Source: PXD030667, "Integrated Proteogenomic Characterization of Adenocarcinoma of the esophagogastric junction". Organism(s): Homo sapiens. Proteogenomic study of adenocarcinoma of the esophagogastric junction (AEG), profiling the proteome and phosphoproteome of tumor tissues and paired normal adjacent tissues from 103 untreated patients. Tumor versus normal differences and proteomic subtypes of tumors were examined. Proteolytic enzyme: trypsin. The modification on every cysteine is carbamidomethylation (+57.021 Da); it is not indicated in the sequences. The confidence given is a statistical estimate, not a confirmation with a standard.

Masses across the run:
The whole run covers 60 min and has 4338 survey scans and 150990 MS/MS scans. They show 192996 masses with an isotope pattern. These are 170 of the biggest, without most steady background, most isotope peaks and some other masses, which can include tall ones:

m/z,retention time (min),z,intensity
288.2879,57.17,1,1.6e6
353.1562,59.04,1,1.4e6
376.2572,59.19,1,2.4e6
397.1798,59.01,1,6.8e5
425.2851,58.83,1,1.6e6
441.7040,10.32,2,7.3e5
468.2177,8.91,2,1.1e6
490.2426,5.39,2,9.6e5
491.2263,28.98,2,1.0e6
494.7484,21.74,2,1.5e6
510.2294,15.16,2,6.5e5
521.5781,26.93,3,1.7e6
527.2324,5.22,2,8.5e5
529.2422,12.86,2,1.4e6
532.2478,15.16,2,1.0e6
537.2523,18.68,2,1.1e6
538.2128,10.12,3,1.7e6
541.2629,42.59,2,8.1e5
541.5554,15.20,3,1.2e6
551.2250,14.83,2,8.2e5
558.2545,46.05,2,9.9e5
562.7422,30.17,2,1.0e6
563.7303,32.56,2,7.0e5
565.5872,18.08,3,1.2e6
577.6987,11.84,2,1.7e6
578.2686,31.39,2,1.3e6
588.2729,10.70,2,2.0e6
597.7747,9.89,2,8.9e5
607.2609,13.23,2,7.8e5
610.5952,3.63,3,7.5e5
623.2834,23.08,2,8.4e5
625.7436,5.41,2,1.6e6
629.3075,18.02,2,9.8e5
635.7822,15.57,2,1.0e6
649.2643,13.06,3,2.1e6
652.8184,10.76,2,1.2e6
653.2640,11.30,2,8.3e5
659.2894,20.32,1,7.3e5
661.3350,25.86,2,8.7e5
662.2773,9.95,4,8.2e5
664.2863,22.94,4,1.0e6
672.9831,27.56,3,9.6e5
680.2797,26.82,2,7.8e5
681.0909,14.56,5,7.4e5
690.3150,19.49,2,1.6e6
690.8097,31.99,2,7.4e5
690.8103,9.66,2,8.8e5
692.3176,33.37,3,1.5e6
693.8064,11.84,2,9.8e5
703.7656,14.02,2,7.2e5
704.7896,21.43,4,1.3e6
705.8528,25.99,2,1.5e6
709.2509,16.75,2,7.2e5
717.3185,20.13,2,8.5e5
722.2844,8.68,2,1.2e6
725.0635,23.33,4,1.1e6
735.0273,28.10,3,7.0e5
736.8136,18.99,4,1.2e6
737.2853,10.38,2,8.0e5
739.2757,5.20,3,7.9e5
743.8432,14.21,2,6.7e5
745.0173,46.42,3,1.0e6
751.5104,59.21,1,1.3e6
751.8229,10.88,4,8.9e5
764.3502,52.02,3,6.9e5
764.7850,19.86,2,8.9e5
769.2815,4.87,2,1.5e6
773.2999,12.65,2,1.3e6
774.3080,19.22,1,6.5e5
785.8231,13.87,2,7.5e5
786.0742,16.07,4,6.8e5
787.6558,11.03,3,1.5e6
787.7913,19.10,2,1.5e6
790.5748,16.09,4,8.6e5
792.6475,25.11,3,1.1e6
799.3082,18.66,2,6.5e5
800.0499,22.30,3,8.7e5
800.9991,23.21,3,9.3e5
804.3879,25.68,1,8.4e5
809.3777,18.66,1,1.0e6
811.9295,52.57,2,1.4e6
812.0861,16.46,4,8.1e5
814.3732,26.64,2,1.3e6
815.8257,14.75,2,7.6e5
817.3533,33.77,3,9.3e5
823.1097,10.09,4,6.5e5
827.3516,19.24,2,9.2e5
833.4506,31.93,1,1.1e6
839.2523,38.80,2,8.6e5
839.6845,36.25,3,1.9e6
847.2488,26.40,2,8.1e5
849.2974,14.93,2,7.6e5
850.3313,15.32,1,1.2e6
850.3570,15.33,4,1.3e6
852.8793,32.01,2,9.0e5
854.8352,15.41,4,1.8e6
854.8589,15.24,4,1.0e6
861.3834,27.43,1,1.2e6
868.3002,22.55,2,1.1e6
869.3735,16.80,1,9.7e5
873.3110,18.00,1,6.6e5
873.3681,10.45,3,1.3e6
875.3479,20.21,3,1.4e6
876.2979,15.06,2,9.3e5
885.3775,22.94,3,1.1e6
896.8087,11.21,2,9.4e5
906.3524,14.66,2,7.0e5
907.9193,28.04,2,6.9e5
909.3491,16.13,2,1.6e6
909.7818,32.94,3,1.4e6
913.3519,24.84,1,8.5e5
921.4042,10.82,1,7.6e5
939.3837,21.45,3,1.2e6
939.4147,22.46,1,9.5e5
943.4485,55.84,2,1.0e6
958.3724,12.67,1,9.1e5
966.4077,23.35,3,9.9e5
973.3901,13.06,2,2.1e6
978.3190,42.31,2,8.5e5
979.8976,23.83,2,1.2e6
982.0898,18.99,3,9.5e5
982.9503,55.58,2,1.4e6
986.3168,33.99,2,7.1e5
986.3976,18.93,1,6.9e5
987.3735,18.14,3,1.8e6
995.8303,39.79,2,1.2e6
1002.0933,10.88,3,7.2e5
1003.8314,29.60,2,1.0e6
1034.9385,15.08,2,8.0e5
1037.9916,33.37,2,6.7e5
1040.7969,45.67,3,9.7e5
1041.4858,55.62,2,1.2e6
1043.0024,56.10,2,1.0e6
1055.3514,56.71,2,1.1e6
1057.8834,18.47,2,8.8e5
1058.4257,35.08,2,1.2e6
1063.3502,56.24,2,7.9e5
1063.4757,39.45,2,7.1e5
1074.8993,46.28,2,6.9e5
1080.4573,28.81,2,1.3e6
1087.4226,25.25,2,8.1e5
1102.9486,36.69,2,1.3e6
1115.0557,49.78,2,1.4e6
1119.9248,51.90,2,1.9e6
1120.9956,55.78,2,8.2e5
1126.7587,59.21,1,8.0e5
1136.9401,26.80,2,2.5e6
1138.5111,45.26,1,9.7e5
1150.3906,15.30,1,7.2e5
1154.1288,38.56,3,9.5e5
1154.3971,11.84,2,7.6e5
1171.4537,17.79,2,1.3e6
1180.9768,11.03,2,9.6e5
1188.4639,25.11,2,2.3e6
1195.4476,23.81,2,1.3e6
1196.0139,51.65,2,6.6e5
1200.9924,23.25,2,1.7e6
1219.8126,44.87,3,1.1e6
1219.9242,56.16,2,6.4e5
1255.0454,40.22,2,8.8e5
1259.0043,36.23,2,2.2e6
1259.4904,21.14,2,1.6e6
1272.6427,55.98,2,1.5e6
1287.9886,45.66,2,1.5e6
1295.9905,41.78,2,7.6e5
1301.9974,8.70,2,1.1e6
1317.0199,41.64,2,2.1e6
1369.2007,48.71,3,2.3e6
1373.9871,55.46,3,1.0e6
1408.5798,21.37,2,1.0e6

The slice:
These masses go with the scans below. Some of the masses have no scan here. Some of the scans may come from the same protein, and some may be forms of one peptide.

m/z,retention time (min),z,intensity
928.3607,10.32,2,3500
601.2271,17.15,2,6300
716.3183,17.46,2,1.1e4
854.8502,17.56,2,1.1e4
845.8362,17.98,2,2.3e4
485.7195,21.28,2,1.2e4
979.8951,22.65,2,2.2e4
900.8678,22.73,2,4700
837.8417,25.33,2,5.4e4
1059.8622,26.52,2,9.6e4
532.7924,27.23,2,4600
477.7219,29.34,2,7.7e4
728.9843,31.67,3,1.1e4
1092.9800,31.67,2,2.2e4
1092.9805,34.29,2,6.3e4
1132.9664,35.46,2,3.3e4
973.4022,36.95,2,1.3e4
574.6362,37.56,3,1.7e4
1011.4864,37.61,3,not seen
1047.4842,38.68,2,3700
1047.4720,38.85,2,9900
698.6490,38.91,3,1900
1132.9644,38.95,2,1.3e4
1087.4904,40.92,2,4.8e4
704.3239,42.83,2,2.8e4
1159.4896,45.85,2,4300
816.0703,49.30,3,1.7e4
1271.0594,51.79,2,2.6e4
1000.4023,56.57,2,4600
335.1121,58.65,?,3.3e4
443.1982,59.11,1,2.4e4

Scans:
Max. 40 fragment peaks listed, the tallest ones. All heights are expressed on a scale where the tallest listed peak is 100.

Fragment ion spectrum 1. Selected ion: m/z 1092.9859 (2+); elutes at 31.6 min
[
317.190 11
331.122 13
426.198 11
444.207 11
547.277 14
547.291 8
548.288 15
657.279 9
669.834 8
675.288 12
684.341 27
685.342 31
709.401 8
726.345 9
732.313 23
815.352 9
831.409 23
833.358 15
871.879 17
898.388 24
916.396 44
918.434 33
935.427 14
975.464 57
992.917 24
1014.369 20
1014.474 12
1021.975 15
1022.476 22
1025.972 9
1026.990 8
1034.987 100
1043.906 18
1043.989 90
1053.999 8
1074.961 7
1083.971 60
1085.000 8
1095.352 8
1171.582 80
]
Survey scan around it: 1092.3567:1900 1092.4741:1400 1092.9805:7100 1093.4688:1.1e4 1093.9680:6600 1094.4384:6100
Matches:
#1 SLGGESSGGTT[Phospho]PVGSFHTEAAR [0.95]
Labelled peaks:
1043.99: precursor-H3PO4²⁺
1171.58: y(11)
1083.97: precursor-H2O²⁺
975.46: y(9)
916.40: b(11)-H3PO4
918.43: y(8)
684.34: y(6)
992.92: y(20)²⁺
732.31: b(9)
831.41: y(7)
1014.37: b(11)
833.36: b(10)
547.28: y(5)
331.12: internal GGES
675.29: b(8)
444.21: b(5)
426.20: b(5)-H2O
317.19: y(3)
815.35: b(10)-H2O
657.28: b(8)-H2O

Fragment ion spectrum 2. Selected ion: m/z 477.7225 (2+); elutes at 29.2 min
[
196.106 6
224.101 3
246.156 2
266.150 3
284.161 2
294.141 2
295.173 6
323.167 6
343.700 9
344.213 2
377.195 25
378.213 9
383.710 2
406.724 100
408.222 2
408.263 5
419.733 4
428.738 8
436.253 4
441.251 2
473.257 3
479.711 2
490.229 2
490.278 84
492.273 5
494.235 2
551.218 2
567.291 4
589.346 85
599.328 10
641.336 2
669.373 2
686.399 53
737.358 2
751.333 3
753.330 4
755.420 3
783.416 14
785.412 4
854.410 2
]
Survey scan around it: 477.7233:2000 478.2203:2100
Matches:
#1 TS[Phospho]PVIMAR [0.98]
Labelled peaks:
589.35: y(5)
490.28: y(4)
686.40: y(6)
377.20: y(3)
378.21: y(7)-H3PO4²⁺
343.70: y(6)²⁺
428.74: precursor-H3PO4²⁺
295.17: y(5)²⁺
755.42: y(7)-H3PO4
473.26: y(4)-NH3
669.37: y(6)-NH3
246.16: y(2)
441.25: internal PVIM

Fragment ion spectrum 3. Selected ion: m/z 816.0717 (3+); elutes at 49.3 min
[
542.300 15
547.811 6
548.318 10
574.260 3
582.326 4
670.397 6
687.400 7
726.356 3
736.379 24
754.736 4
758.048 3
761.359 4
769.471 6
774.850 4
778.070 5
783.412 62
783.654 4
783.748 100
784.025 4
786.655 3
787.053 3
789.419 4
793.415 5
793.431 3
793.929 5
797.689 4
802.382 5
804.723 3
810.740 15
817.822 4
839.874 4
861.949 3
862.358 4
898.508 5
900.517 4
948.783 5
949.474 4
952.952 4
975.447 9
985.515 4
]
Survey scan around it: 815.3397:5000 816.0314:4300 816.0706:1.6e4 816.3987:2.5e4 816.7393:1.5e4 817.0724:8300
Matches:
#1 SSSQSTFHIPLS[Phospho]PVEVKPGNVR [0.90]
Labelled peaks:
783.75: precursor-H3PO4³⁺ iso1
783.41: precursor-H3PO4³⁺
736.38: y(13)²⁺
542.30: y(5)
975.45: b(9)
687.40: y(13)-H3PO4²⁺
670.40: y(6)
769.47: y(7)
547.81: y(10)²⁺
898.51: y(8)
582.33: y(11)-H3PO4²⁺
774.85: b(14)²⁺
985.52: y(17)²⁺
862.36: b(8)
952.95: b(17)²⁺
787.05: y(21)³⁺
758.05: y(20)³⁺
574.26: internal PLS[Phospho]PV

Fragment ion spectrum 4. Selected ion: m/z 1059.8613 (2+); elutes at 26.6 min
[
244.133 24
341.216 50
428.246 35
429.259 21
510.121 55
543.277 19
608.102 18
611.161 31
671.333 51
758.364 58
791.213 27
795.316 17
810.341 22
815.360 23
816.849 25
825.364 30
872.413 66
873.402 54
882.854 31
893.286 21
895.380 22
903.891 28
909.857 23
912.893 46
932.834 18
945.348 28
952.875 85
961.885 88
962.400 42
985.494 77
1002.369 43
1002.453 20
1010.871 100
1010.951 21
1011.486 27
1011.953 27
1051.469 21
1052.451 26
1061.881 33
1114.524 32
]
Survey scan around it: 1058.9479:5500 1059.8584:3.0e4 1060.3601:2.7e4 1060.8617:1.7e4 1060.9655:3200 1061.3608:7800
Matches:
#1 S[Phospho]ASS[Phospho]DTS[Phospho]EELNSQDSPPK [0.35]
#2 S[Phospho]AS[Phospho]SDTS[Phospho]EELNSQDSPPK [0.30]
#3 SAS[Phospho]S[Phospho]DTS[Phospho]EELNSQDSPPK [0.25]
#4 another sequence or form [0.10]
Labelled peaks under the best match:
1010.87: precursor-H3PO4²⁺
985.49: y(9)
872.41: y(8)
758.36: y(7)
510.12: b(5)-H3PO4
671.33: y(6)
341.22: y(3)
428.25: y(4)
1114.52: y(10)
611.16: b(6)-H3PO4
543.28: y(5)
608.10: b(5)

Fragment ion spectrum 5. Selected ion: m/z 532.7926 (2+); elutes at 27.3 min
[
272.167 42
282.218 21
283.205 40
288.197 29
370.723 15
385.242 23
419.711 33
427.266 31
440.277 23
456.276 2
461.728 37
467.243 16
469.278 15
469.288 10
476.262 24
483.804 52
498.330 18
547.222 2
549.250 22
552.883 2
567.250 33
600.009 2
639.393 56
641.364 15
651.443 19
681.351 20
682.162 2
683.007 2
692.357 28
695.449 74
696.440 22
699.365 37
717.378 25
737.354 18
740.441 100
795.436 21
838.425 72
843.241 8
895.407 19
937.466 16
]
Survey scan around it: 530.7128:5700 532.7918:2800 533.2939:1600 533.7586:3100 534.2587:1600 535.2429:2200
Matches:
#1 LLTGIKS[Phospho]PR [0.99]
Labelled peaks:
740.44: y(7)-H3PO4
695.45: b(7)-H3PO4
838.43: y(7)
639.39: y(6)-H3PO4
483.80: precursor-H3PO4²⁺
272.17: y(2)
419.71: y(7)²⁺
427.27: y(8)-H3PO4²⁺
476.26: y(8)²⁺
385.24: b(4)
549.25: y(4)-H2O
498.33: b(5)
467.24: y(8)-H2O²⁺
370.72: y(7)-H3PO4²⁺
469.29: y(4)-H3PO4

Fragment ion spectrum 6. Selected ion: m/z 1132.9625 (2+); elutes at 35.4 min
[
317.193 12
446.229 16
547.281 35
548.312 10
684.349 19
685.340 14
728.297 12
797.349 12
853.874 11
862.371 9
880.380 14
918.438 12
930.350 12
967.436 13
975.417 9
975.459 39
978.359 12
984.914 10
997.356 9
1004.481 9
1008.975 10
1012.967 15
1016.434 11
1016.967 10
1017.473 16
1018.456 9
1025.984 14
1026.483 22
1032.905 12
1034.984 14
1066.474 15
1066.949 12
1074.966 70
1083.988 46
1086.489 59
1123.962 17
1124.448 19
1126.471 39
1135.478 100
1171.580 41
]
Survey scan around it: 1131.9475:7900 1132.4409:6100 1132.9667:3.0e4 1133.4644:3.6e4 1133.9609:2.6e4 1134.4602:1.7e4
Matches:
#1 SLGGES[Phospho]SGGTT[Phospho]PVGSFHTEAAR [0.35]
#2 SLGGESS[Phospho]GGTT[Phospho]PVGSFHTEAAR [0.25]
#3 SLGGESSGGT[Phospho]T[Phospho]PVGSFHTEAAR [0.10]
#4 SLGGES[Phospho]S[Phospho]GGTTPVGSFHTEAAR [0.10]
#5 another sequence or form [0.20]
Labelled peaks under the best match:
1171.58: y(11)
975.46: y(9)
547.28: y(5)
1124.45: precursor-NH3²⁺
1123.96: precursor-H2O²⁺
446.23: y(4)
317.19: y(3)
918.44: y(8)
1032.91: y(20)²⁺
862.37: y(17)-H3PO4²⁺

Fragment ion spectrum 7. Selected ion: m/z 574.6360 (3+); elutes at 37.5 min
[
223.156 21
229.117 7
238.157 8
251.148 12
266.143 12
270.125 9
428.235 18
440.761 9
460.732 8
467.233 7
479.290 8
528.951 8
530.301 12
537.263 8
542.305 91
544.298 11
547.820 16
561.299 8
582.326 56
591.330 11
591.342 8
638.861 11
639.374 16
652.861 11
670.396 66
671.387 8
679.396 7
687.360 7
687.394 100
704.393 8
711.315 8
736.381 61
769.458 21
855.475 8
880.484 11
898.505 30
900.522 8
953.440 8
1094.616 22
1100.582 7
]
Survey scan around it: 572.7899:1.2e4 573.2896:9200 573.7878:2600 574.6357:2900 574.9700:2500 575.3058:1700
Against scan 3, the neutral mass is about 724.31 Da lighter. The peaks in common include that scan's y(5), y(6), y(7), y(8), y(10)²⁺ and y(13)²⁺.
Matches:
#1 HIPLS[Phospho]PVEVKPGNVR [0.99]
Labelled peaks:
687.39: y(13)-H3PO4²⁺
542.31: y(5)
670.40: y(6)
736.38: y(13)²⁺
582.33: y(11)-H3PO4²⁺
898.51: y(8)
1094.62: y(10)
223.16: a(2)
769.46: y(7)
428.24: b(8)-H3PO4²⁺
547.82: y(10)²⁺
251.15: b(2)
530.30: b(5)-H3PO4
638.86: y(12)-H3PO4²⁺
880.48: y(8)-H2O
953.44: b(8)
855.48: b(8)-H3PO4
528.95: y(14)³⁺
229.12: internal VE

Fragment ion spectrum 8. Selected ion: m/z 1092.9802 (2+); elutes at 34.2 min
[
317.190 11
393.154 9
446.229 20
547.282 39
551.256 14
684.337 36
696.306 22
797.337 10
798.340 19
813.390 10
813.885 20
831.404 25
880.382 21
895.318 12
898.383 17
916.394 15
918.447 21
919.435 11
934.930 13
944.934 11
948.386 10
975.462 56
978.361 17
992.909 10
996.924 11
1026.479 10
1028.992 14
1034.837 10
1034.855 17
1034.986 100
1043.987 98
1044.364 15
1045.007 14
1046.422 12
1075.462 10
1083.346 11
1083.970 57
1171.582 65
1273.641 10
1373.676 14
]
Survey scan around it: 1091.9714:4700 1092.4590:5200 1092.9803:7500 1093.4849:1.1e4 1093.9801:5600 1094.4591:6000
Matches:
#1 SLGGES[Phospho]SGGTTPVGSFHTEAAR [0.45]
#2 SLGGESS[Phospho]GGTTPVGSFHTEAAR [0.30]
#3 S[Phospho]LGGESSGGTTPVGSFHTEAAR [0.05]
#4 another sequence or form [0.20]
Labelled peaks under the best match:
1043.99: precursor-H3PO4²⁺
1171.58: y(11)
1083.97: precursor-H2O²⁺
975.46: y(9)
547.28: y(5)
684.34: y(6)
831.40: y(7)
918.45: y(8)
446.23: y(4)
916.39: b(11)-H3PO4
1373.68: y(13)
895.32: b(10)-H2O
317.19: y(3)
996.92: b(21)-H2O²⁺
813.39: y(7)-H2O
992.91: y(20)²⁺

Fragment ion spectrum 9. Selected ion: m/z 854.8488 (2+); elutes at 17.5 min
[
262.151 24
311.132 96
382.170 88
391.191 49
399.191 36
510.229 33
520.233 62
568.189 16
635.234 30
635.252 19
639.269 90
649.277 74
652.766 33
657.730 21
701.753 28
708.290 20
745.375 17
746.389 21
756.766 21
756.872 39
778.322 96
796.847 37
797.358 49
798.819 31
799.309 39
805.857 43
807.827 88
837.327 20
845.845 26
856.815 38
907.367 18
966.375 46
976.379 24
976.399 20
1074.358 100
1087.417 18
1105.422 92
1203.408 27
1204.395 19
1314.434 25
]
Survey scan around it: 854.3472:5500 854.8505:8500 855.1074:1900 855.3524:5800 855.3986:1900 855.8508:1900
Matches:
#1 LHQS[Phospho]ASSSTSS[Phospho]LSTR [0.10]
#2 LHQS[Phospho]ASSSTSSLS[Phospho]TR [0.10]
#3 LHQS[Phospho]ASS[Phospho]STSSLSTR [0.05]
#4 LHQS[Phospho]ASSSTS[Phospho]SLSTR [0.05]
#5 another sequence or form [0.70]
Labelled peaks under the best match:
805.86: precursor-H3PO4²⁺
845.85: precursor-H2O²⁺

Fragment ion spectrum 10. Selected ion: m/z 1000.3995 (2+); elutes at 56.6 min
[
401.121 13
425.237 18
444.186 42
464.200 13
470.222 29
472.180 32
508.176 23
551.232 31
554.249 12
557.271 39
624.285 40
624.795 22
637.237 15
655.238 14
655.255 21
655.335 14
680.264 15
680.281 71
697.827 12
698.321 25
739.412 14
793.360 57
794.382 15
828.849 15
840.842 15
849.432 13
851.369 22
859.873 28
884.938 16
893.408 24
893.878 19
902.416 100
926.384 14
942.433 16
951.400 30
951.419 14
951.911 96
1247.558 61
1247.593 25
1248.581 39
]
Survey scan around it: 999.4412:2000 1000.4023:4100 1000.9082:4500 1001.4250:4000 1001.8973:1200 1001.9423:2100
Matches:
#1 LS[Phospho]TGS[Phospho]FPEDLLESDSSR [0.50]
#2 LS[Phospho]T[Phospho]GSFPEDLLESDSSR [0.20]
#3 LST[Phospho]GS[Phospho]FPEDLLESDSSR [0.15]
Labelled peaks under the best match:
680.28: y(6)
1247.56: y(11)
793.36: y(7)
624.29: y(11)²⁺
551.23: y(5)
508.18: b(5)-H3PO4
655.26: b(6)-H3PO4
951.42: precursor-H3PO4²⁺
464.20: y(4)
697.83: y(12)²⁺

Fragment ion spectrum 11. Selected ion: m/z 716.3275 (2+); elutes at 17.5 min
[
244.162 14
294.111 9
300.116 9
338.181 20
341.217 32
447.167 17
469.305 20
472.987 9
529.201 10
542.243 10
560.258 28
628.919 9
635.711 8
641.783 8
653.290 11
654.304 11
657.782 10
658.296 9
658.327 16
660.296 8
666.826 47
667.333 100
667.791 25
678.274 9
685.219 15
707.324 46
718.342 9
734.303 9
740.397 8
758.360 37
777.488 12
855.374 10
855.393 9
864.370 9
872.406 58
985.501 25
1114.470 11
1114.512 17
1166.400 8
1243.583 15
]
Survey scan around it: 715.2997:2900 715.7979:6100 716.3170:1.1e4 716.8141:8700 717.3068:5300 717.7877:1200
Matches:
#1 TSEELNSQDSPPK [0.99]
Labelled peaks:
872.41: y(8)
707.32: precursor-H2O²⁺
758.36: y(7)
341.22: y(3)
560.26: b(5)
985.50: y(9)
447.17: b(4)
1114.51: y(10)
1243.58: y(11)
244.16: y(2)
654.30: y(6)-NH3
542.24: b(5)-H2O
855.39: y(8)-NH3
300.12: b(3)-H2O

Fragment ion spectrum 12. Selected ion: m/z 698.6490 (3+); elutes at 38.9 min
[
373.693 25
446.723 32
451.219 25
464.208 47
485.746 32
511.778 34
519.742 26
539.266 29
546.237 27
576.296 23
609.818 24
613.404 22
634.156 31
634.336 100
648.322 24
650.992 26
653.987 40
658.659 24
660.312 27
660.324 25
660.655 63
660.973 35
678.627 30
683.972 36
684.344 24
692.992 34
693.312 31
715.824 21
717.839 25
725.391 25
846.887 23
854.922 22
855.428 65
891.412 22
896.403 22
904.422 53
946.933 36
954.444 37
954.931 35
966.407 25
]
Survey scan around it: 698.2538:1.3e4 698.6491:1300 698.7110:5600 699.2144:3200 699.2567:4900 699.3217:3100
Matches:
#1 WTDGSLS[Phospho]PPAKEPLASDSR [0.90]
Labelled peaks:
634.34: y(12)²⁺
464.21: y(4)
954.44: y(18)²⁺
692.99: precursor-NH3³⁺
660.31: b(6)
717.84: y(13)²⁺
725.39: y(14)-H3PO4²⁺
648.32: y(6)
854.92: y(17)-H3PO4²⁺

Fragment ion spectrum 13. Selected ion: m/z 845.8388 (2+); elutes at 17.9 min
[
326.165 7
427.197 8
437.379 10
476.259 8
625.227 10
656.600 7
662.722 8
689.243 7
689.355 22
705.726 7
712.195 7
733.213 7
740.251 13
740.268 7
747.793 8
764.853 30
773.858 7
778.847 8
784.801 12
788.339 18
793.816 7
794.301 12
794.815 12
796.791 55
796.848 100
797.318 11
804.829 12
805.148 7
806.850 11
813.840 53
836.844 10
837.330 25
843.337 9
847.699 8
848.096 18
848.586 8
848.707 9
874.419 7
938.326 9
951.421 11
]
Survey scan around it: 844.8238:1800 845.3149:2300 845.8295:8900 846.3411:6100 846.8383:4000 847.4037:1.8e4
Matches:
#1 SRS[Phospho]DVDM[Oxidation]DAAAEATR [0.35]
#2 S[Phospho]RSDVDM[Oxidation]DAAAEATR [0.25]
#3 another sequence or form [0.40]
Labelled peaks under the best match:
796.85: precursor-H3PO4²⁺
813.84: precursor-CH4SO²⁺
837.33: precursor-NH3²⁺
689.36: y(7)
951.42: y(9)
625.23: b(5)
836.84: precursor-H2O²⁺
938.33: b(8)-CH4SO
793.82: y(14)-NH3²⁺
740.27: b(6)

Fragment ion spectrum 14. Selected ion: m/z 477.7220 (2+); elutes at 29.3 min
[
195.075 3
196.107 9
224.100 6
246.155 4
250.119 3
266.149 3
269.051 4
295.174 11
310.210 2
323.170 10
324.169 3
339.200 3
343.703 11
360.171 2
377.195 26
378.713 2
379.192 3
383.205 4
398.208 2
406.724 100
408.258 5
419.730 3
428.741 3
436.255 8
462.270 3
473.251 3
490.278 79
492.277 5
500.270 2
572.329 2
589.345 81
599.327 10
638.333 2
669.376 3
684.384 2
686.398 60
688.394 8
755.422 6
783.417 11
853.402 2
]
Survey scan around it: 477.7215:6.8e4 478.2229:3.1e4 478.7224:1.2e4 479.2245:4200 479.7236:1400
The same precursor as scan 2 and at about the same time. Recurring here: scan 2's y(2), y(3), y(4), y(5), y(5)²⁺, y(6) and y(6)²⁺.
Matches:
#1 TS[Phospho]PVIMAR [0.95]
#2 T[Phospho]SPVIMAR [0.05]
Labelled peaks under the best match:
589.35: y(5)
490.28: y(4)
686.40: y(6)
377.20: y(3)
343.70: y(6)²⁺
295.17: y(5)²⁺
755.42: y(7)-H3PO4
269.05: b(2)
246.16: y(2)
428.74: precursor-H3PO4²⁺
669.38: y(6)-NH3
473.25: y(4)-NH3
853.40: y(7)
310.21: internal PVI
360.17: y(3)-NH3

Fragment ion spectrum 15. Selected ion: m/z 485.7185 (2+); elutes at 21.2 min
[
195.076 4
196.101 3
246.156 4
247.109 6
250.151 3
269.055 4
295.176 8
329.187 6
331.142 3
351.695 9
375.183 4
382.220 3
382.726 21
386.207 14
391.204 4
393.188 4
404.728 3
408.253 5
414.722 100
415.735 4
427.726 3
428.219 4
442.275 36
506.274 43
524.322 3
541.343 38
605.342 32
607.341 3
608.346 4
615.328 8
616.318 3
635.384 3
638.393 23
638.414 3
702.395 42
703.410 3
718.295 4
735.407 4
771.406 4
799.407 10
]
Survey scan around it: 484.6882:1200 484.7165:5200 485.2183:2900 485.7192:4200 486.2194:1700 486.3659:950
Against scan 2, this peptide measures about 15.99 Da heavier. The peaks in common include that scan's y(2). Moved by the same mass: that scan's y(3) to 393.19, y(4) to 506.27, y(5) to 605.34, y(6) to 702.40.
Matches:
#1 TS[Phospho]PVIM[Oxidation]AR [0.95]
Labelled peaks:
506.27: y(4)
702.40: y(6)
541.34: y(5)-CH4SO
442.28: y(4)-CH4SO
605.34: y(5)
638.39: y(6)-CH4SO
246.16: y(2)
393.19: y(3)
269.06: b(2)

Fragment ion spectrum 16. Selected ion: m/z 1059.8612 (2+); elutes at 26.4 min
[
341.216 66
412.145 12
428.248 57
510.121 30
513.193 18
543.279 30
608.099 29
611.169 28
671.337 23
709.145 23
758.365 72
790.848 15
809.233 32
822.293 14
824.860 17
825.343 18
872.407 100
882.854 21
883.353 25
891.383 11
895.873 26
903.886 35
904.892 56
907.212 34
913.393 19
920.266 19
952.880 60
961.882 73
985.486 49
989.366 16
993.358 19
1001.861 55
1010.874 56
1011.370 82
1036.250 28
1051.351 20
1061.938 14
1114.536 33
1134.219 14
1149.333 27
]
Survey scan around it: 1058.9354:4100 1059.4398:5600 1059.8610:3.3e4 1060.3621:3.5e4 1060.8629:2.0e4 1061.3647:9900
Matches:
#1 SAS[Phospho]S[Phospho]DTS[Phospho]EELNSQDSPPK [0.40]
#2 S[Phospho]AS[Phospho]SDTS[Phospho]EELNSQDSPPK [0.30]
#3 S[Phospho]ASS[Phospho]DTS[Phospho]EELNSQDSPPK [0.20]
Labelled peaks under the best match:
872.41: y(8)
1011.37: precursor-H3PO4²⁺ iso1
758.37: y(7)
341.22: y(3)
428.25: y(4)
1010.87: precursor-H3PO4²⁺
985.49: y(9)
907.21: b(8)-H3PO4
1114.54: y(10)
510.12: b(5)-H3PO4
543.28: y(5)
608.10: b(5)
1036.25: b(9)-H3PO4
611.17: b(6)-H3PO4
1149.33: b(10)-H3PO4
671.34: y(6)
709.15: b(6)
1051.35: precursor-NH3²⁺
1134.22: b(9)

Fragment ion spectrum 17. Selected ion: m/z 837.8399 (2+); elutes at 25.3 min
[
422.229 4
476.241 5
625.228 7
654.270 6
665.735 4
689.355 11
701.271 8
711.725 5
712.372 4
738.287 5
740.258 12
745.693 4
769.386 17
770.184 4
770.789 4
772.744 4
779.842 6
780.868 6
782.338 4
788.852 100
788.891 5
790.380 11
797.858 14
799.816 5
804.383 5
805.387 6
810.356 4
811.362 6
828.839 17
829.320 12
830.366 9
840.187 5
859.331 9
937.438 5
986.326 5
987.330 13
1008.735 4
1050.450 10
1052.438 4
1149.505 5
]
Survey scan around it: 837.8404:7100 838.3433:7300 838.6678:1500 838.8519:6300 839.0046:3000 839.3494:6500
Matches:
#1 SRS[Phospho]DVDMDAAAEATR [0.55]
#2 S[Phospho]RSDVDMDAAAEATR [0.35]
Labelled peaks under the best match:
788.85: precursor-H3PO4²⁺
828.84: precursor-H2O²⁺
740.26: b(6)
829.32: precursor-NH3²⁺
689.36: y(7)
1050.45: y(10)
625.23: b(5)
804.38: y(8)
986.33: b(8)
1149.51: y(11)
476.24: y(4)

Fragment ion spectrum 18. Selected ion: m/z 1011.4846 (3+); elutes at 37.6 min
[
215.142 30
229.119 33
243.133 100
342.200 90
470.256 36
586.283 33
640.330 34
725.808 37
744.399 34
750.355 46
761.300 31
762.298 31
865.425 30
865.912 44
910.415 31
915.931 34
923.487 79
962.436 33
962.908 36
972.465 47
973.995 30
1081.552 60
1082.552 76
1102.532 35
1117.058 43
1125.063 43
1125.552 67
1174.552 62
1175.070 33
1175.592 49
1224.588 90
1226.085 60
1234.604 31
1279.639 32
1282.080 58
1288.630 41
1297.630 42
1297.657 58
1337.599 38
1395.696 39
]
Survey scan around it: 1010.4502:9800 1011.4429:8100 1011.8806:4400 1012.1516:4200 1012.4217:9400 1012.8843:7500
Matches:
#1 IEVQDTSGGTTALRPSASTQALSSSVS[Phospho]SSK [0.20]
#2 IEVQDTSGGTTALRPSASTQALSSSVSS[Phospho]SK [0.20]
#3 IEVQDTSGGTTALRPSASTQALSSS[Phospho]VSSSK [0.15]
#4 IEVQDTSGGTTALRPSASTQALSS[Phospho]SVSSSK [0.15]
#5 another sequence or form [0.30]
Labelled peaks under the best match:
243.13: b(2)
342.20: b(3)
1224.59: y(25)²⁺
923.49: y(19)-H3PO4²⁺
1081.55: y(23)-H3PO4²⁺
1282.08: y(26)²⁺
1175.59: y(25)-H3PO4²⁺
972.47: y(19)²⁺
750.36: y(8)-H3PO4
1125.06: y(24)-H3PO4²⁺
1337.60: y(27)-NH3²⁺
470.26: b(4)
761.30: y(7)
215.14: a(2)
974.00: y(20)-H3PO4²⁺

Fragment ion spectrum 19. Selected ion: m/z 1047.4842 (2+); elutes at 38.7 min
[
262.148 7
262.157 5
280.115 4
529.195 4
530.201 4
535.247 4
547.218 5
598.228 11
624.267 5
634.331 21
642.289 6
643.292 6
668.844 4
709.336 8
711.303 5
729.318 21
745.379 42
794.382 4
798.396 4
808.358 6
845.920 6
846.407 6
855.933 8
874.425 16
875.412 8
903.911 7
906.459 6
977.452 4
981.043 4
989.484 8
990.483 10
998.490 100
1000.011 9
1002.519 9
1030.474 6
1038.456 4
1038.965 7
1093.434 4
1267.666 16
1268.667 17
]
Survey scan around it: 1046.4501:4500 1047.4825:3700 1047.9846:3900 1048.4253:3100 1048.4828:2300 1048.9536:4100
Matches:
#1 WTDGSLS[Phospho]PPAKEPLASDSR [0.99]
Labelled peaks:
998.49: precursor-H3PO4²⁺
745.38: y(7)
729.32: b(7)-H3PO4
634.33: y(12)²⁺
1268.67: y(12) iso1
1267.67: y(12)
874.43: y(8)
1002.52: y(9)
903.91: y(17)²⁺
262.15: y(2)
1038.97: precursor-NH3²⁺
846.41: y(16)²⁺
642.29: b(6)-H2O
547.22: b(5)
535.25: y(5)
668.84: y(13)-H3PO4²⁺
529.20: b(5)-H2O
1038.46: precursor-H2O²⁺

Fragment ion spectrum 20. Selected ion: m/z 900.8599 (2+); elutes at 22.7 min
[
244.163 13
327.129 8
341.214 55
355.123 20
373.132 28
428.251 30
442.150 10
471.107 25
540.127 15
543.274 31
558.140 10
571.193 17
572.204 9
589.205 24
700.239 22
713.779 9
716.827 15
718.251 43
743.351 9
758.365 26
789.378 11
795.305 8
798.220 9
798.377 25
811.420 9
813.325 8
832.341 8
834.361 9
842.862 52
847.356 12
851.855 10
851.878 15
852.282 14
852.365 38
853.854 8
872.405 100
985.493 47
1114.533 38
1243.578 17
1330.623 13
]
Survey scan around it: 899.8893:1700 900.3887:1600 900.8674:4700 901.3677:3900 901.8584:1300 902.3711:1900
Against scan 11, this peptide measures about 369.06 Da heavier. Recurring here: that scan's y(2), y(3), y(7), y(8), y(9), y(10) and y(11).
Matches:
#1 SS[Phospho]DTSEELNSQDSPPK [0.70]
#2 S[Phospho]SDTSEELNSQDSPPK [0.25]
Labelled peaks under the best match:
872.41: y(8)
341.21: y(3)
985.49: y(9)
718.25: b(7)-H3PO4
1114.53: y(10)
543.27: y(5)
428.25: y(4)
373.13: b(4)-H3PO4
758.37: y(7)
471.11: b(4)
589.21: b(6)-H3PO4
1243.58: y(11)
851.88: precursor-H3PO4²⁺
540.13: b(5)-H2O
244.16: y(2)
1330.62: y(12)
558.14: b(5)
798.22: b(7)-H2O

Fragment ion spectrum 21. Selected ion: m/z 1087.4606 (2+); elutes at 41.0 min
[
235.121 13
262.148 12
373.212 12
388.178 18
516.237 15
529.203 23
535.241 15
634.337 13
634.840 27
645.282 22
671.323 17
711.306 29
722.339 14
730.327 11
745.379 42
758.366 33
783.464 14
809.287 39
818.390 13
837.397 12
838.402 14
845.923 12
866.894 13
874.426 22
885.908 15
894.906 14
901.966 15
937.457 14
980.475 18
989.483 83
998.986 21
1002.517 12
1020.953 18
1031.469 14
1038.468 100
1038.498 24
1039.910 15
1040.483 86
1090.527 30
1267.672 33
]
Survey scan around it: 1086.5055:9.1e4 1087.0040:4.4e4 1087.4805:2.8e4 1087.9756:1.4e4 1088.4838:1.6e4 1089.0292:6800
Relative to scan 19, the neutral mass is about 79.95 Da heavier. Shared peaks include scan 19's y(2), y(5), y(7), y(8), y(9), y(12) and y(12)²⁺.
Matches:
#1 WTDGS[Phospho]LS[Phospho]PPAKEPLASDSR [0.99]
Labelled peaks:
1038.47: precursor-H3PO4²⁺
745.38: y(7)
809.29: b(7)-H3PO4
1267.67: y(12)
529.20: b(5)-H3PO4
874.43: y(8)
535.24: y(5)
894.91: y(17)-H3PO4²⁺
634.34: y(12)²⁺
1002.52: y(9)
837.40: y(16)-H3PO4²⁺
262.15: y(2)

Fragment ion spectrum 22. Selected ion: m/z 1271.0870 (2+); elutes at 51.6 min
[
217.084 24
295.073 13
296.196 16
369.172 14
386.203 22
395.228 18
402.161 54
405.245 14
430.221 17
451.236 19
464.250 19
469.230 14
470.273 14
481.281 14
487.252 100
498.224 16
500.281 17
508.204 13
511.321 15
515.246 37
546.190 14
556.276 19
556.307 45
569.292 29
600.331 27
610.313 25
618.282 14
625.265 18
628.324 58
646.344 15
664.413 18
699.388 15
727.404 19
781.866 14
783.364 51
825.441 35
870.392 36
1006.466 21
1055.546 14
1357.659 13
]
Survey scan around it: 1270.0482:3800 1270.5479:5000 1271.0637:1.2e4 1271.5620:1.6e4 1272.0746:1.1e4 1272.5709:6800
Matches:
#1 TDQGILVTNQDACALASSVSS[Phospho]PVK [0.70]
#2 TDQGILVTNQDACALASSVS[Phospho]SPVK [0.20]
Labelled peaks under the best match:
487.25: a(5)
628.32: b(6)
402.16: b(4)
783.36: y(7)
515.25: b(5)
870.39: y(8)
600.33: a(6)
610.31: b(6)-H2O
217.08: b(2)
727.40: b(7)
498.22: b(5)-NH3

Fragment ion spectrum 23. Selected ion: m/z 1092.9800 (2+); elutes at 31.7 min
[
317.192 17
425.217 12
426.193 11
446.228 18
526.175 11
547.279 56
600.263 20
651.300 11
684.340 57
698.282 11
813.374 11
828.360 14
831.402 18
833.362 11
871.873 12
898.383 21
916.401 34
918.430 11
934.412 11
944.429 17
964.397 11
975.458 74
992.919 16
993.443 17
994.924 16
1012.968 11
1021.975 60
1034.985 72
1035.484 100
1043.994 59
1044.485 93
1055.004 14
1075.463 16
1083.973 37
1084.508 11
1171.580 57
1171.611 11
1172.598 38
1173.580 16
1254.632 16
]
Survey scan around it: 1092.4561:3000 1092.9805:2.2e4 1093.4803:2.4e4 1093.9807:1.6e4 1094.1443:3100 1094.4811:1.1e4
Same precursor as scan 1 and at about the same time. The peaks in common include scan 1's y(3), y(5), y(6), y(7), y(8), y(9), y(11) and y(20)²⁺.
Matches:
#1 SLGGESSGGTT[Phospho]PVGSFHTEAAR [0.95]
Labelled peaks:
975.46: y(9)
1043.99: precursor-H3PO4²⁺
1171.58: y(11)
684.34: y(6)
547.28: y(5)
1083.97: precursor-H2O²⁺
916.40: b(11)-H3PO4
600.26: b(7)-H2O
831.40: y(7)
446.23: y(4)
317.19: y(3)
1254.63: y(12)-H3PO4
992.92: y(20)²⁺
964.40: y(19)²⁺
426.19: b(5)-H2O
918.43: y(8)
833.36: b(10)

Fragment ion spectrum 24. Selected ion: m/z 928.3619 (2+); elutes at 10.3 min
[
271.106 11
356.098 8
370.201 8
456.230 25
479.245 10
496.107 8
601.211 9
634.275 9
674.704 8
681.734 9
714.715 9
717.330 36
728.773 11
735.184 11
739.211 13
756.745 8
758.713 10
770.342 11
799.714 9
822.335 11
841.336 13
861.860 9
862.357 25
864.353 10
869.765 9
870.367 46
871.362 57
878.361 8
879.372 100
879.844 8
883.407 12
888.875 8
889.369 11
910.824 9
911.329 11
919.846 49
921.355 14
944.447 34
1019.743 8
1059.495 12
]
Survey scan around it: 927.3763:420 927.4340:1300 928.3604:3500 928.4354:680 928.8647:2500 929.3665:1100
Matches:
#1 NSS[Phospho]DQEGNNISSSSGHR [0.60]
#2 NS[Phospho]SDQEGNNISSSSGHR [0.25]
Labelled peaks under the best match:
879.37: precursor-H3PO4²⁺
919.85: precursor-NH3²⁺
717.33: y(7)
944.45: y(9)
456.23: y(4)
271.11: b(3)-H3PO4

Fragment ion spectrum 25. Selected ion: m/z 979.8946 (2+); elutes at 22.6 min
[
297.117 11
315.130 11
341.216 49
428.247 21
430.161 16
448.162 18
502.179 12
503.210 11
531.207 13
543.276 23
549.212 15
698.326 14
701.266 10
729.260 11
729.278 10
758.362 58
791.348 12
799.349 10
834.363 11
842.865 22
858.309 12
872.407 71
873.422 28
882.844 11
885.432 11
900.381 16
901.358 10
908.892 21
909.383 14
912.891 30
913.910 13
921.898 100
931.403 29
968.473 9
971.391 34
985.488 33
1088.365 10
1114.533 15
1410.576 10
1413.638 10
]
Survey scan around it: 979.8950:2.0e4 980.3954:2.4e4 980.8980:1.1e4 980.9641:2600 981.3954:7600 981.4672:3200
Compared with scan 11, the neutral mass is about 527.13 Da heavier. Shared peaks include that scan's y(3), y(7), y(8), y(9) and y(10).
Matches:
#1 SASSDTS[Phospho]EELNSQDSPPK [0.98]
Labelled peaks:
872.41: y(8)
758.36: y(7)
341.22: y(3)
985.49: y(9)
543.28: y(5)
428.25: y(4)
448.16: b(5)
1114.53: y(10)
549.21: b(6)
531.21: b(6)-H2O
315.13: b(4)-H2O
1410.58: y(12)
1413.64: y(13)-H3PO4
968.47: y(9)-NH3

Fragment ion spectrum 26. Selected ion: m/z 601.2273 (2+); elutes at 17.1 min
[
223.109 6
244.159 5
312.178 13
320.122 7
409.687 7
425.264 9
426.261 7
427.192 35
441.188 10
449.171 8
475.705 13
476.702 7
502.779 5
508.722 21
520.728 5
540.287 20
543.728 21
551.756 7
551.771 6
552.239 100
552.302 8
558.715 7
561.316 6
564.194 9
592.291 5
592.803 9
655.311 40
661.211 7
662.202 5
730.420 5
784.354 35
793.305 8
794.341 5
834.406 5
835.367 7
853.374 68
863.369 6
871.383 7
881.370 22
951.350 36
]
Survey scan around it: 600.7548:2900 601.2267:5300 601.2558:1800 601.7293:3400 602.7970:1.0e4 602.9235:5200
Matches:
#1 SYS[Phospho]EDDIHR [0.99]
Labelled peaks:
552.24: precursor-H3PO4²⁺
853.37: y(7)-H3PO4
655.31: y(5)
951.35: y(7)
784.35: y(6)
427.19: y(7)-H3PO4²⁺
508.72: y(8)-H3PO4²⁺
540.29: y(4)
312.18: y(2)
564.19: b(5)-H3PO4
425.26: y(3)
449.17: b(4)-H3PO4
320.12: b(3)-H3PO4
223.11: a(2)

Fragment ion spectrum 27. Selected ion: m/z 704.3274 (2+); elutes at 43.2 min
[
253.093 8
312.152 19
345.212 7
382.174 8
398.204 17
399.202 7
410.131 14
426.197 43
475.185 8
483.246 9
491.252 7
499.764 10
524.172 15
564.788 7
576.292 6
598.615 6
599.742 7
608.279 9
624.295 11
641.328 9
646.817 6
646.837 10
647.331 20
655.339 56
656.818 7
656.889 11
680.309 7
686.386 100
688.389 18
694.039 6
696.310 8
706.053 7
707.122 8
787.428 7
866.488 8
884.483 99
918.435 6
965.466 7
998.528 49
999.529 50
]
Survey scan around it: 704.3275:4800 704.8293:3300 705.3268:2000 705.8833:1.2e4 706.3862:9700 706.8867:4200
Matches:
#1 S[Phospho]LENPTPPFTPK [0.90]
Labelled peaks:
686.39: y(6)
884.48: y(8)
655.34: precursor-H3PO4²⁺
999.53: y(9) iso1
998.53: y(9)
426.20: b(4)-H3PO4
312.15: b(3)-H3PO4
524.17: b(4)
410.13: b(3)
624.30: b(6)-H3PO4
499.76: y(9)²⁺
641.33: internal PTPPFT
253.09: a(2)
787.43: y(7)
345.21: y(3)
491.25: y(9)-NH3²⁺
965.47: b(9)-H3PO4

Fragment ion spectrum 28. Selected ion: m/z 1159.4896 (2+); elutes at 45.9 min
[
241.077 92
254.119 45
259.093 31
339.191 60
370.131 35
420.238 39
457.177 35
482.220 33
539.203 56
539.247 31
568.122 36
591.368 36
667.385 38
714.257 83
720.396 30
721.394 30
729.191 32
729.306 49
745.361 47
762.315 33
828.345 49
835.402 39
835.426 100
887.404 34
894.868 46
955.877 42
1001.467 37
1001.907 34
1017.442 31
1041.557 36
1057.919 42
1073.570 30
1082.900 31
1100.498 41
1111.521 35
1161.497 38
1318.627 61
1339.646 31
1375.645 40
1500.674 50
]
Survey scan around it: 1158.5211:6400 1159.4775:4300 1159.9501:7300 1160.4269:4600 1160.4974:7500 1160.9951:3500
Matches:
#1 HQVLLEDPEQEGS[Phospho]AEEEELG [0.75]
#2 another sequence or form [0.25]
Labelled peaks:
835.43: b(7)
1318.63: b(11)
1375.65: b(12)
591.37: b(5)
887.40: b(16)-H3PO4²⁺
720.40: b(6)

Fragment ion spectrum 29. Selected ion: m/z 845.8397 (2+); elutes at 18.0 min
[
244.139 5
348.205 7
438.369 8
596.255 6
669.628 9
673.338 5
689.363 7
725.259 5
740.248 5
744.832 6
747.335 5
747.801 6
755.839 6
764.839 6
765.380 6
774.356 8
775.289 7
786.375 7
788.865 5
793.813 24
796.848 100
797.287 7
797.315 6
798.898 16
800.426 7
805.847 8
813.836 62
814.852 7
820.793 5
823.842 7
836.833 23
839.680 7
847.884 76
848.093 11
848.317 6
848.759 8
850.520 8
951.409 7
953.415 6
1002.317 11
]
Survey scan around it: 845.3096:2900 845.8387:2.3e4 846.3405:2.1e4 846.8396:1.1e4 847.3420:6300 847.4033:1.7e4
Matches:
#1 SRS[Phospho]DVDM[Oxidation]DAAAEATR [0.50]
#2 S[Phospho]RSDVDM[Oxidation]DAAAEATR [0.10]
#3 another sequence or form [0.40]
Labelled peaks under the best match:
796.85: precursor-H3PO4²⁺
813.84: precursor-CH4SO²⁺
793.81: y(14)-NH3²⁺
836.83: precursor-H2O²⁺
1002.32: b(8)
786.38: y(8)-H2O
689.36: y(7)
951.41: y(9)
244.14: b(2)
740.25: b(6)

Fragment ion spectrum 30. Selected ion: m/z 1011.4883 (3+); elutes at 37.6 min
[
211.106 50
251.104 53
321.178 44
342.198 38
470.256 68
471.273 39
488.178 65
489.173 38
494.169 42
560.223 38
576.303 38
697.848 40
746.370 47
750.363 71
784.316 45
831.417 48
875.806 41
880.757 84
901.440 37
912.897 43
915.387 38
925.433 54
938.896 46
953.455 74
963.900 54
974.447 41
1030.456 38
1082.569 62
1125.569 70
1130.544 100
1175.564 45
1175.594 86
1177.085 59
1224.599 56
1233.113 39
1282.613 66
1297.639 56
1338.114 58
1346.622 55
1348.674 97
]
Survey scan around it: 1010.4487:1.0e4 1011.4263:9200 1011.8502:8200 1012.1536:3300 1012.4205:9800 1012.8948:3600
Matches:
#1 IEVQDTSGGTTALRPSASTQALSSSVS[Phospho]SSK [0.40]
#2 IEVQDTSGGTTALRPSASTQALSSS[Phospho]VSSSK [0.15]
#3 IEVQDTSGGTTALRPSASTQALSSSVSSS[Phospho]K [0.15]
#4 IEVQDTSGGTTALRPSASTQALSSSVSS[Phospho]SK [0.10]
#5 another sequence or form [0.20]
Labelled peaks under the best match:
1130.54: y(23)²⁺
1175.59: y(25)-H3PO4²⁺
750.36: y(8)-H3PO4
470.26: b(4)
488.18: y(4)
1224.60: y(25)²⁺
831.42: y(17)-H3PO4²⁺
321.18: y(3)
1233.11: y(26)-H3PO4²⁺
342.20: b(3)
576.30: y(6)-H3PO4

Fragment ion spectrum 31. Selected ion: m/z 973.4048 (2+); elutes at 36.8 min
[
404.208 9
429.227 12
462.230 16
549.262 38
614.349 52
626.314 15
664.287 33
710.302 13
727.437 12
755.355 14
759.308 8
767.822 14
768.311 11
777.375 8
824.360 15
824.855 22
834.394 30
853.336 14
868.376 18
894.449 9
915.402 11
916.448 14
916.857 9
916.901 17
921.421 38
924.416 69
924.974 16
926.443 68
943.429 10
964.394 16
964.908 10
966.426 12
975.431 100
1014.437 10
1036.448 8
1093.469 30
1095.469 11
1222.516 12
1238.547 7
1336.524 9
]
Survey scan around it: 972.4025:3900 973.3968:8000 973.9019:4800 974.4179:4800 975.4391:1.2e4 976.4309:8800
Matches:
#1 LSLDS[Phospho]QEGDSGLDSGTER [0.99]
Labelled peaks:
924.42: precursor-H3PO4²⁺
549.26: y(5)
921.42: y(9)
664.29: y(6)
1093.47: y(11)
834.39: y(8)
824.86: y(16)-H3PO4²⁺ iso1
462.23: y(4)
964.39: precursor-H2O²⁺
824.36: y(16)-H3PO4²⁺
626.31: b(6)-H3PO4
767.82: y(15)-H3PO4²⁺
853.34: b(7)
755.36: b(7)-H3PO4
710.30: y(14)-H3PO4²⁺
429.23: b(4)
1222.52: y(12)
964.91: precursor-NH3²⁺
1014.44: b(10)-H3PO4
916.86: y(17)²⁺
777.38: y(7)
1036.45: y(10)

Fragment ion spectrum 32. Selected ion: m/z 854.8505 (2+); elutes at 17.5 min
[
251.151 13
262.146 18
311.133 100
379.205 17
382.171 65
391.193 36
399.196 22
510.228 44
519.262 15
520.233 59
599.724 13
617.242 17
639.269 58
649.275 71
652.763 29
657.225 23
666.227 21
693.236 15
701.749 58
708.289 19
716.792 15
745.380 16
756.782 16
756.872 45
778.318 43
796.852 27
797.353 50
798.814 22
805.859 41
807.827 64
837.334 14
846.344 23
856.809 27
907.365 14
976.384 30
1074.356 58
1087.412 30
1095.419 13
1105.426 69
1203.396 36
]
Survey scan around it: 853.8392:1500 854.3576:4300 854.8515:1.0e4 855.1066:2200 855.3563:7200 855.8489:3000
Matches:
#1 LHQS[Phospho]ASSSTSS[Phospho]LSTR [0.10]
#2 LHQS[Phospho]ASSSTSSLS[Phospho]TR [0.10]
#3 LHQS[Phospho]ASSSTS[Phospho]SLSTR [0.10]
#4 LHQS[Phospho]ASSS[Phospho]TSSLSTR [0.10]
#5 another sequence or form [0.60]
Labelled peaks under the best match:
805.86: precursor-H3PO4²⁺
657.23: y(12)-NH3²⁺
846.34: precursor-NH3²⁺
617.24: b(5)
379.21: b(3)
519.26: b(5)-H3PO4
251.15: b(2)

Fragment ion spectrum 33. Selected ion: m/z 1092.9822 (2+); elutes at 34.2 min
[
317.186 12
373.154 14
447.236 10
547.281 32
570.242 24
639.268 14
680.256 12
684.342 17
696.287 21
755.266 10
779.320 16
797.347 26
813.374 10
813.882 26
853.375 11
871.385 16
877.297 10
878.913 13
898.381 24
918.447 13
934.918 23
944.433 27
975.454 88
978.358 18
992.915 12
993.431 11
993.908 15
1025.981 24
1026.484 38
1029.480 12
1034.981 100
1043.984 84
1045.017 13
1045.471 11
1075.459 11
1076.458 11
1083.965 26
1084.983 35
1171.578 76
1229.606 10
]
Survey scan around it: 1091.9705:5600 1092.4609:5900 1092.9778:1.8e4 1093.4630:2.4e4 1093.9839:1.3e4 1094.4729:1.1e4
The same precursor as scan 23, but 3 min later. Recurring here: that scan's y(5), y(6), y(8), y(9), y(11) and y(20)²⁺.
Matches:
#1 SLGGESSGGTT[Phospho]PVGSFHTEAAR [0.50]
#2 SLGGES[Phospho]SGGTTPVGSFHTEAAR [0.20]
#3 SLGGESS[Phospho]GGTTPVGSFHTEAAR [0.15]
#4 SLGGESSGGT[Phospho]TPVGSFHTEAAR [0.05]
Labelled peaks under the best match:
975.45: y(9)
1043.98: precursor-H3PO4²⁺
1171.58: y(11)
547.28: y(5)
1083.97: precursor-H2O²⁺
684.34: y(6)
871.39: y(17)²⁺
918.45: y(8)
992.92: y(20)²⁺

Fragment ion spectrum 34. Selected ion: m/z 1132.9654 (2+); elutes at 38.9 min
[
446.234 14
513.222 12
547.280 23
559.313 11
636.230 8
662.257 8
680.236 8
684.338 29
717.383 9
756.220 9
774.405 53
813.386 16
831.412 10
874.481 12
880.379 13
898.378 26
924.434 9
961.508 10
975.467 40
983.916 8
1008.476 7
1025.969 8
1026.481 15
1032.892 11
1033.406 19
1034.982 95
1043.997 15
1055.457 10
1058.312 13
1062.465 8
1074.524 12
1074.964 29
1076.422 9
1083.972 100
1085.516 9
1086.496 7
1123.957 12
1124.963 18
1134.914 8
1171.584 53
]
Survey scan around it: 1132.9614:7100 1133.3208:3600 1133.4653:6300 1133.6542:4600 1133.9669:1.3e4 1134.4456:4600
Matches:
#1 SLGGES[Phospho]SGGTT[Phospho]PVGSFHTEAAR [0.45]
#2 SLGGESS[Phospho]GGTT[Phospho]PVGSFHTEAAR [0.15]
#3 SLGGES[Phospho]S[Phospho]GGTTPVGSFHTEAAR [0.10]
#4 SLGGESSGGT[Phospho]T[Phospho]PVGSFHTEAAR [0.05]
#5 another sequence or form [0.25]
Labelled peaks under the best match:
1083.97: precursor-H3PO4²⁺
1171.58: y(11)
975.47: y(9)
684.34: y(6)
547.28: y(5)
813.39: y(7)-H2O
446.23: y(4)
513.22: b(6)-H3PO4
1123.96: precursor-H2O²⁺
1074.52: y(10)
1032.89: y(20)²⁺
831.41: y(7)
983.92: y(20)-H3PO4²⁺
680.24: b(7)-H2O

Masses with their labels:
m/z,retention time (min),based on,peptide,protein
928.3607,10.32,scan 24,NSS[Phospho]DQEGNNISSSSGHR (site uncertain),MGA
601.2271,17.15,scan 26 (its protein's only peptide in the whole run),SYS[Phospho]EDDIHR,YTHDF1 (or a close relative) (rests on one peptide)
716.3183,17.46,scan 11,TSEELNSQDSPPK,NHERF1
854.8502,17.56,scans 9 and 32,LHQS[Phospho]ASSSTSS[Phospho]LSTR (only a guess),"ARHGEF11, if the peptide is right"
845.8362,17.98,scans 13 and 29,SRS[Phospho]DVDM[Oxidation]DAAAEATR (only a guess),"ARHGEF11, if the peptide is right"
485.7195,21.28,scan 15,TS[Phospho]PVIM[Oxidation]AR,ARHGEF11
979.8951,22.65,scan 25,SASSDTS[Phospho]EELNSQDSPPK,NHERF1
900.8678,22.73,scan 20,SS[Phospho]DTSEELNSQDSPPK (site uncertain),NHERF1
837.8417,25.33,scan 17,SRS[Phospho]DVDMDAAAEATR (site uncertain),ARHGEF11
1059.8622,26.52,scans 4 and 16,SAS[Phospho]S[Phospho]DTS[Phospho]EELNSQDSPPK (site uncertain),NHERF1
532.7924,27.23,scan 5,LLTGIKS[Phospho]PR,MGA
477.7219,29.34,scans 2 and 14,TS[Phospho]PVIMAR,ARHGEF11
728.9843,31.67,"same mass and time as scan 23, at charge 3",SLGGESSGGTT[Phospho]PVGSFHTEAAR,ARHGEF11
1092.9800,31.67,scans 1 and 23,SLGGESSGGTT[Phospho]PVGSFHTEAAR,ARHGEF11
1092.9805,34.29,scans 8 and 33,SLGGESSGGTT[Phospho]PVGSFHTEAAR (site uncertain),ARHGEF11
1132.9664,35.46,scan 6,SLGGES[Phospho]SGGTT[Phospho]PVGSFHTEAAR (only a guess),"ARHGEF11, if the peptide is right"
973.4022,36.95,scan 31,LSLDS[Phospho]QEGDSGLDSGTER,ARHGEF11
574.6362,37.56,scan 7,HIPLS[Phospho]PVEVKPGNVR,ARHGEF11
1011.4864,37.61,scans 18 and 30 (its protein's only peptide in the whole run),IEVQDTSGGTTALRPSASTQALSSSVS[Phospho]SSK (only a guess),"DDB1, if the peptide is right (rests on one peptide)"
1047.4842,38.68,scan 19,WTDGSLS[Phospho]PPAKEPLASDSR,ARHGEF11
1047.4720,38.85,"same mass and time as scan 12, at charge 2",WTDGSLS[Phospho]PPAKEPLASDSR,ARHGEF11
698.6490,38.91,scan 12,WTDGSLS[Phospho]PPAKEPLASDSR,ARHGEF11
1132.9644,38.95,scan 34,SLGGES[Phospho]SGGTT[Phospho]PVGSFHTEAAR (only a guess),"ARHGEF11, if the peptide is right"
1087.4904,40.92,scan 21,WTDGS[Phospho]LS[Phospho]PPAKEPLASDSR,ARHGEF11
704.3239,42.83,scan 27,S[Phospho]LENPTPPFTPK,ARHGEF11
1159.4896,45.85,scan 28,HQVLLEDPEQEGS[Phospho]AEEEELG (uncertain),"ARHGEF11, if the peptide is right"
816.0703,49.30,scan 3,SSSQSTFHIPLS[Phospho]PVEVKPGNVR,ARHGEF11
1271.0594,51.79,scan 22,TDQGILVTNQDACALASSVSS[Phospho]PVK (site uncertain),MGA
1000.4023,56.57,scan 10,LS[Phospho]TGS[Phospho]FPEDLLESDSSR (site uncertain),ARHGEF11
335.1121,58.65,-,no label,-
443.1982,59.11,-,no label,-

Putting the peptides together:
- Scans 1, 2, 3, 7, 8, 10, 12, 14, 15, 17, 19, 21, 23, 27, 31 and 33: 9 peptides of Rho guanine nucleotide exchange factor 11 (ARHGEF11, O15085). These scans cover residues 212-229, 254-261, 545-566, 588-604, 633-647, 663-674 and 1452-1492 of its 1522 residues. Scans 6, 9, 13, 28, 29, 32 and 34 may belong here too.
- Scans 4, 11, 16, 20 and 25: 3 peptides of Na(+)/H(+) exchange regulatory cofactor NHE-RF1 (NHERF1, O14745). These scans cover residues 288-305 of its 358 residues.
- Scans 5, 22 and 24: 3 peptides of MAX gene-associated protein (MGA, Q8IWI9). These scans cover residues 36-59, 275-291 and 1202-1210 of its 3065 residues.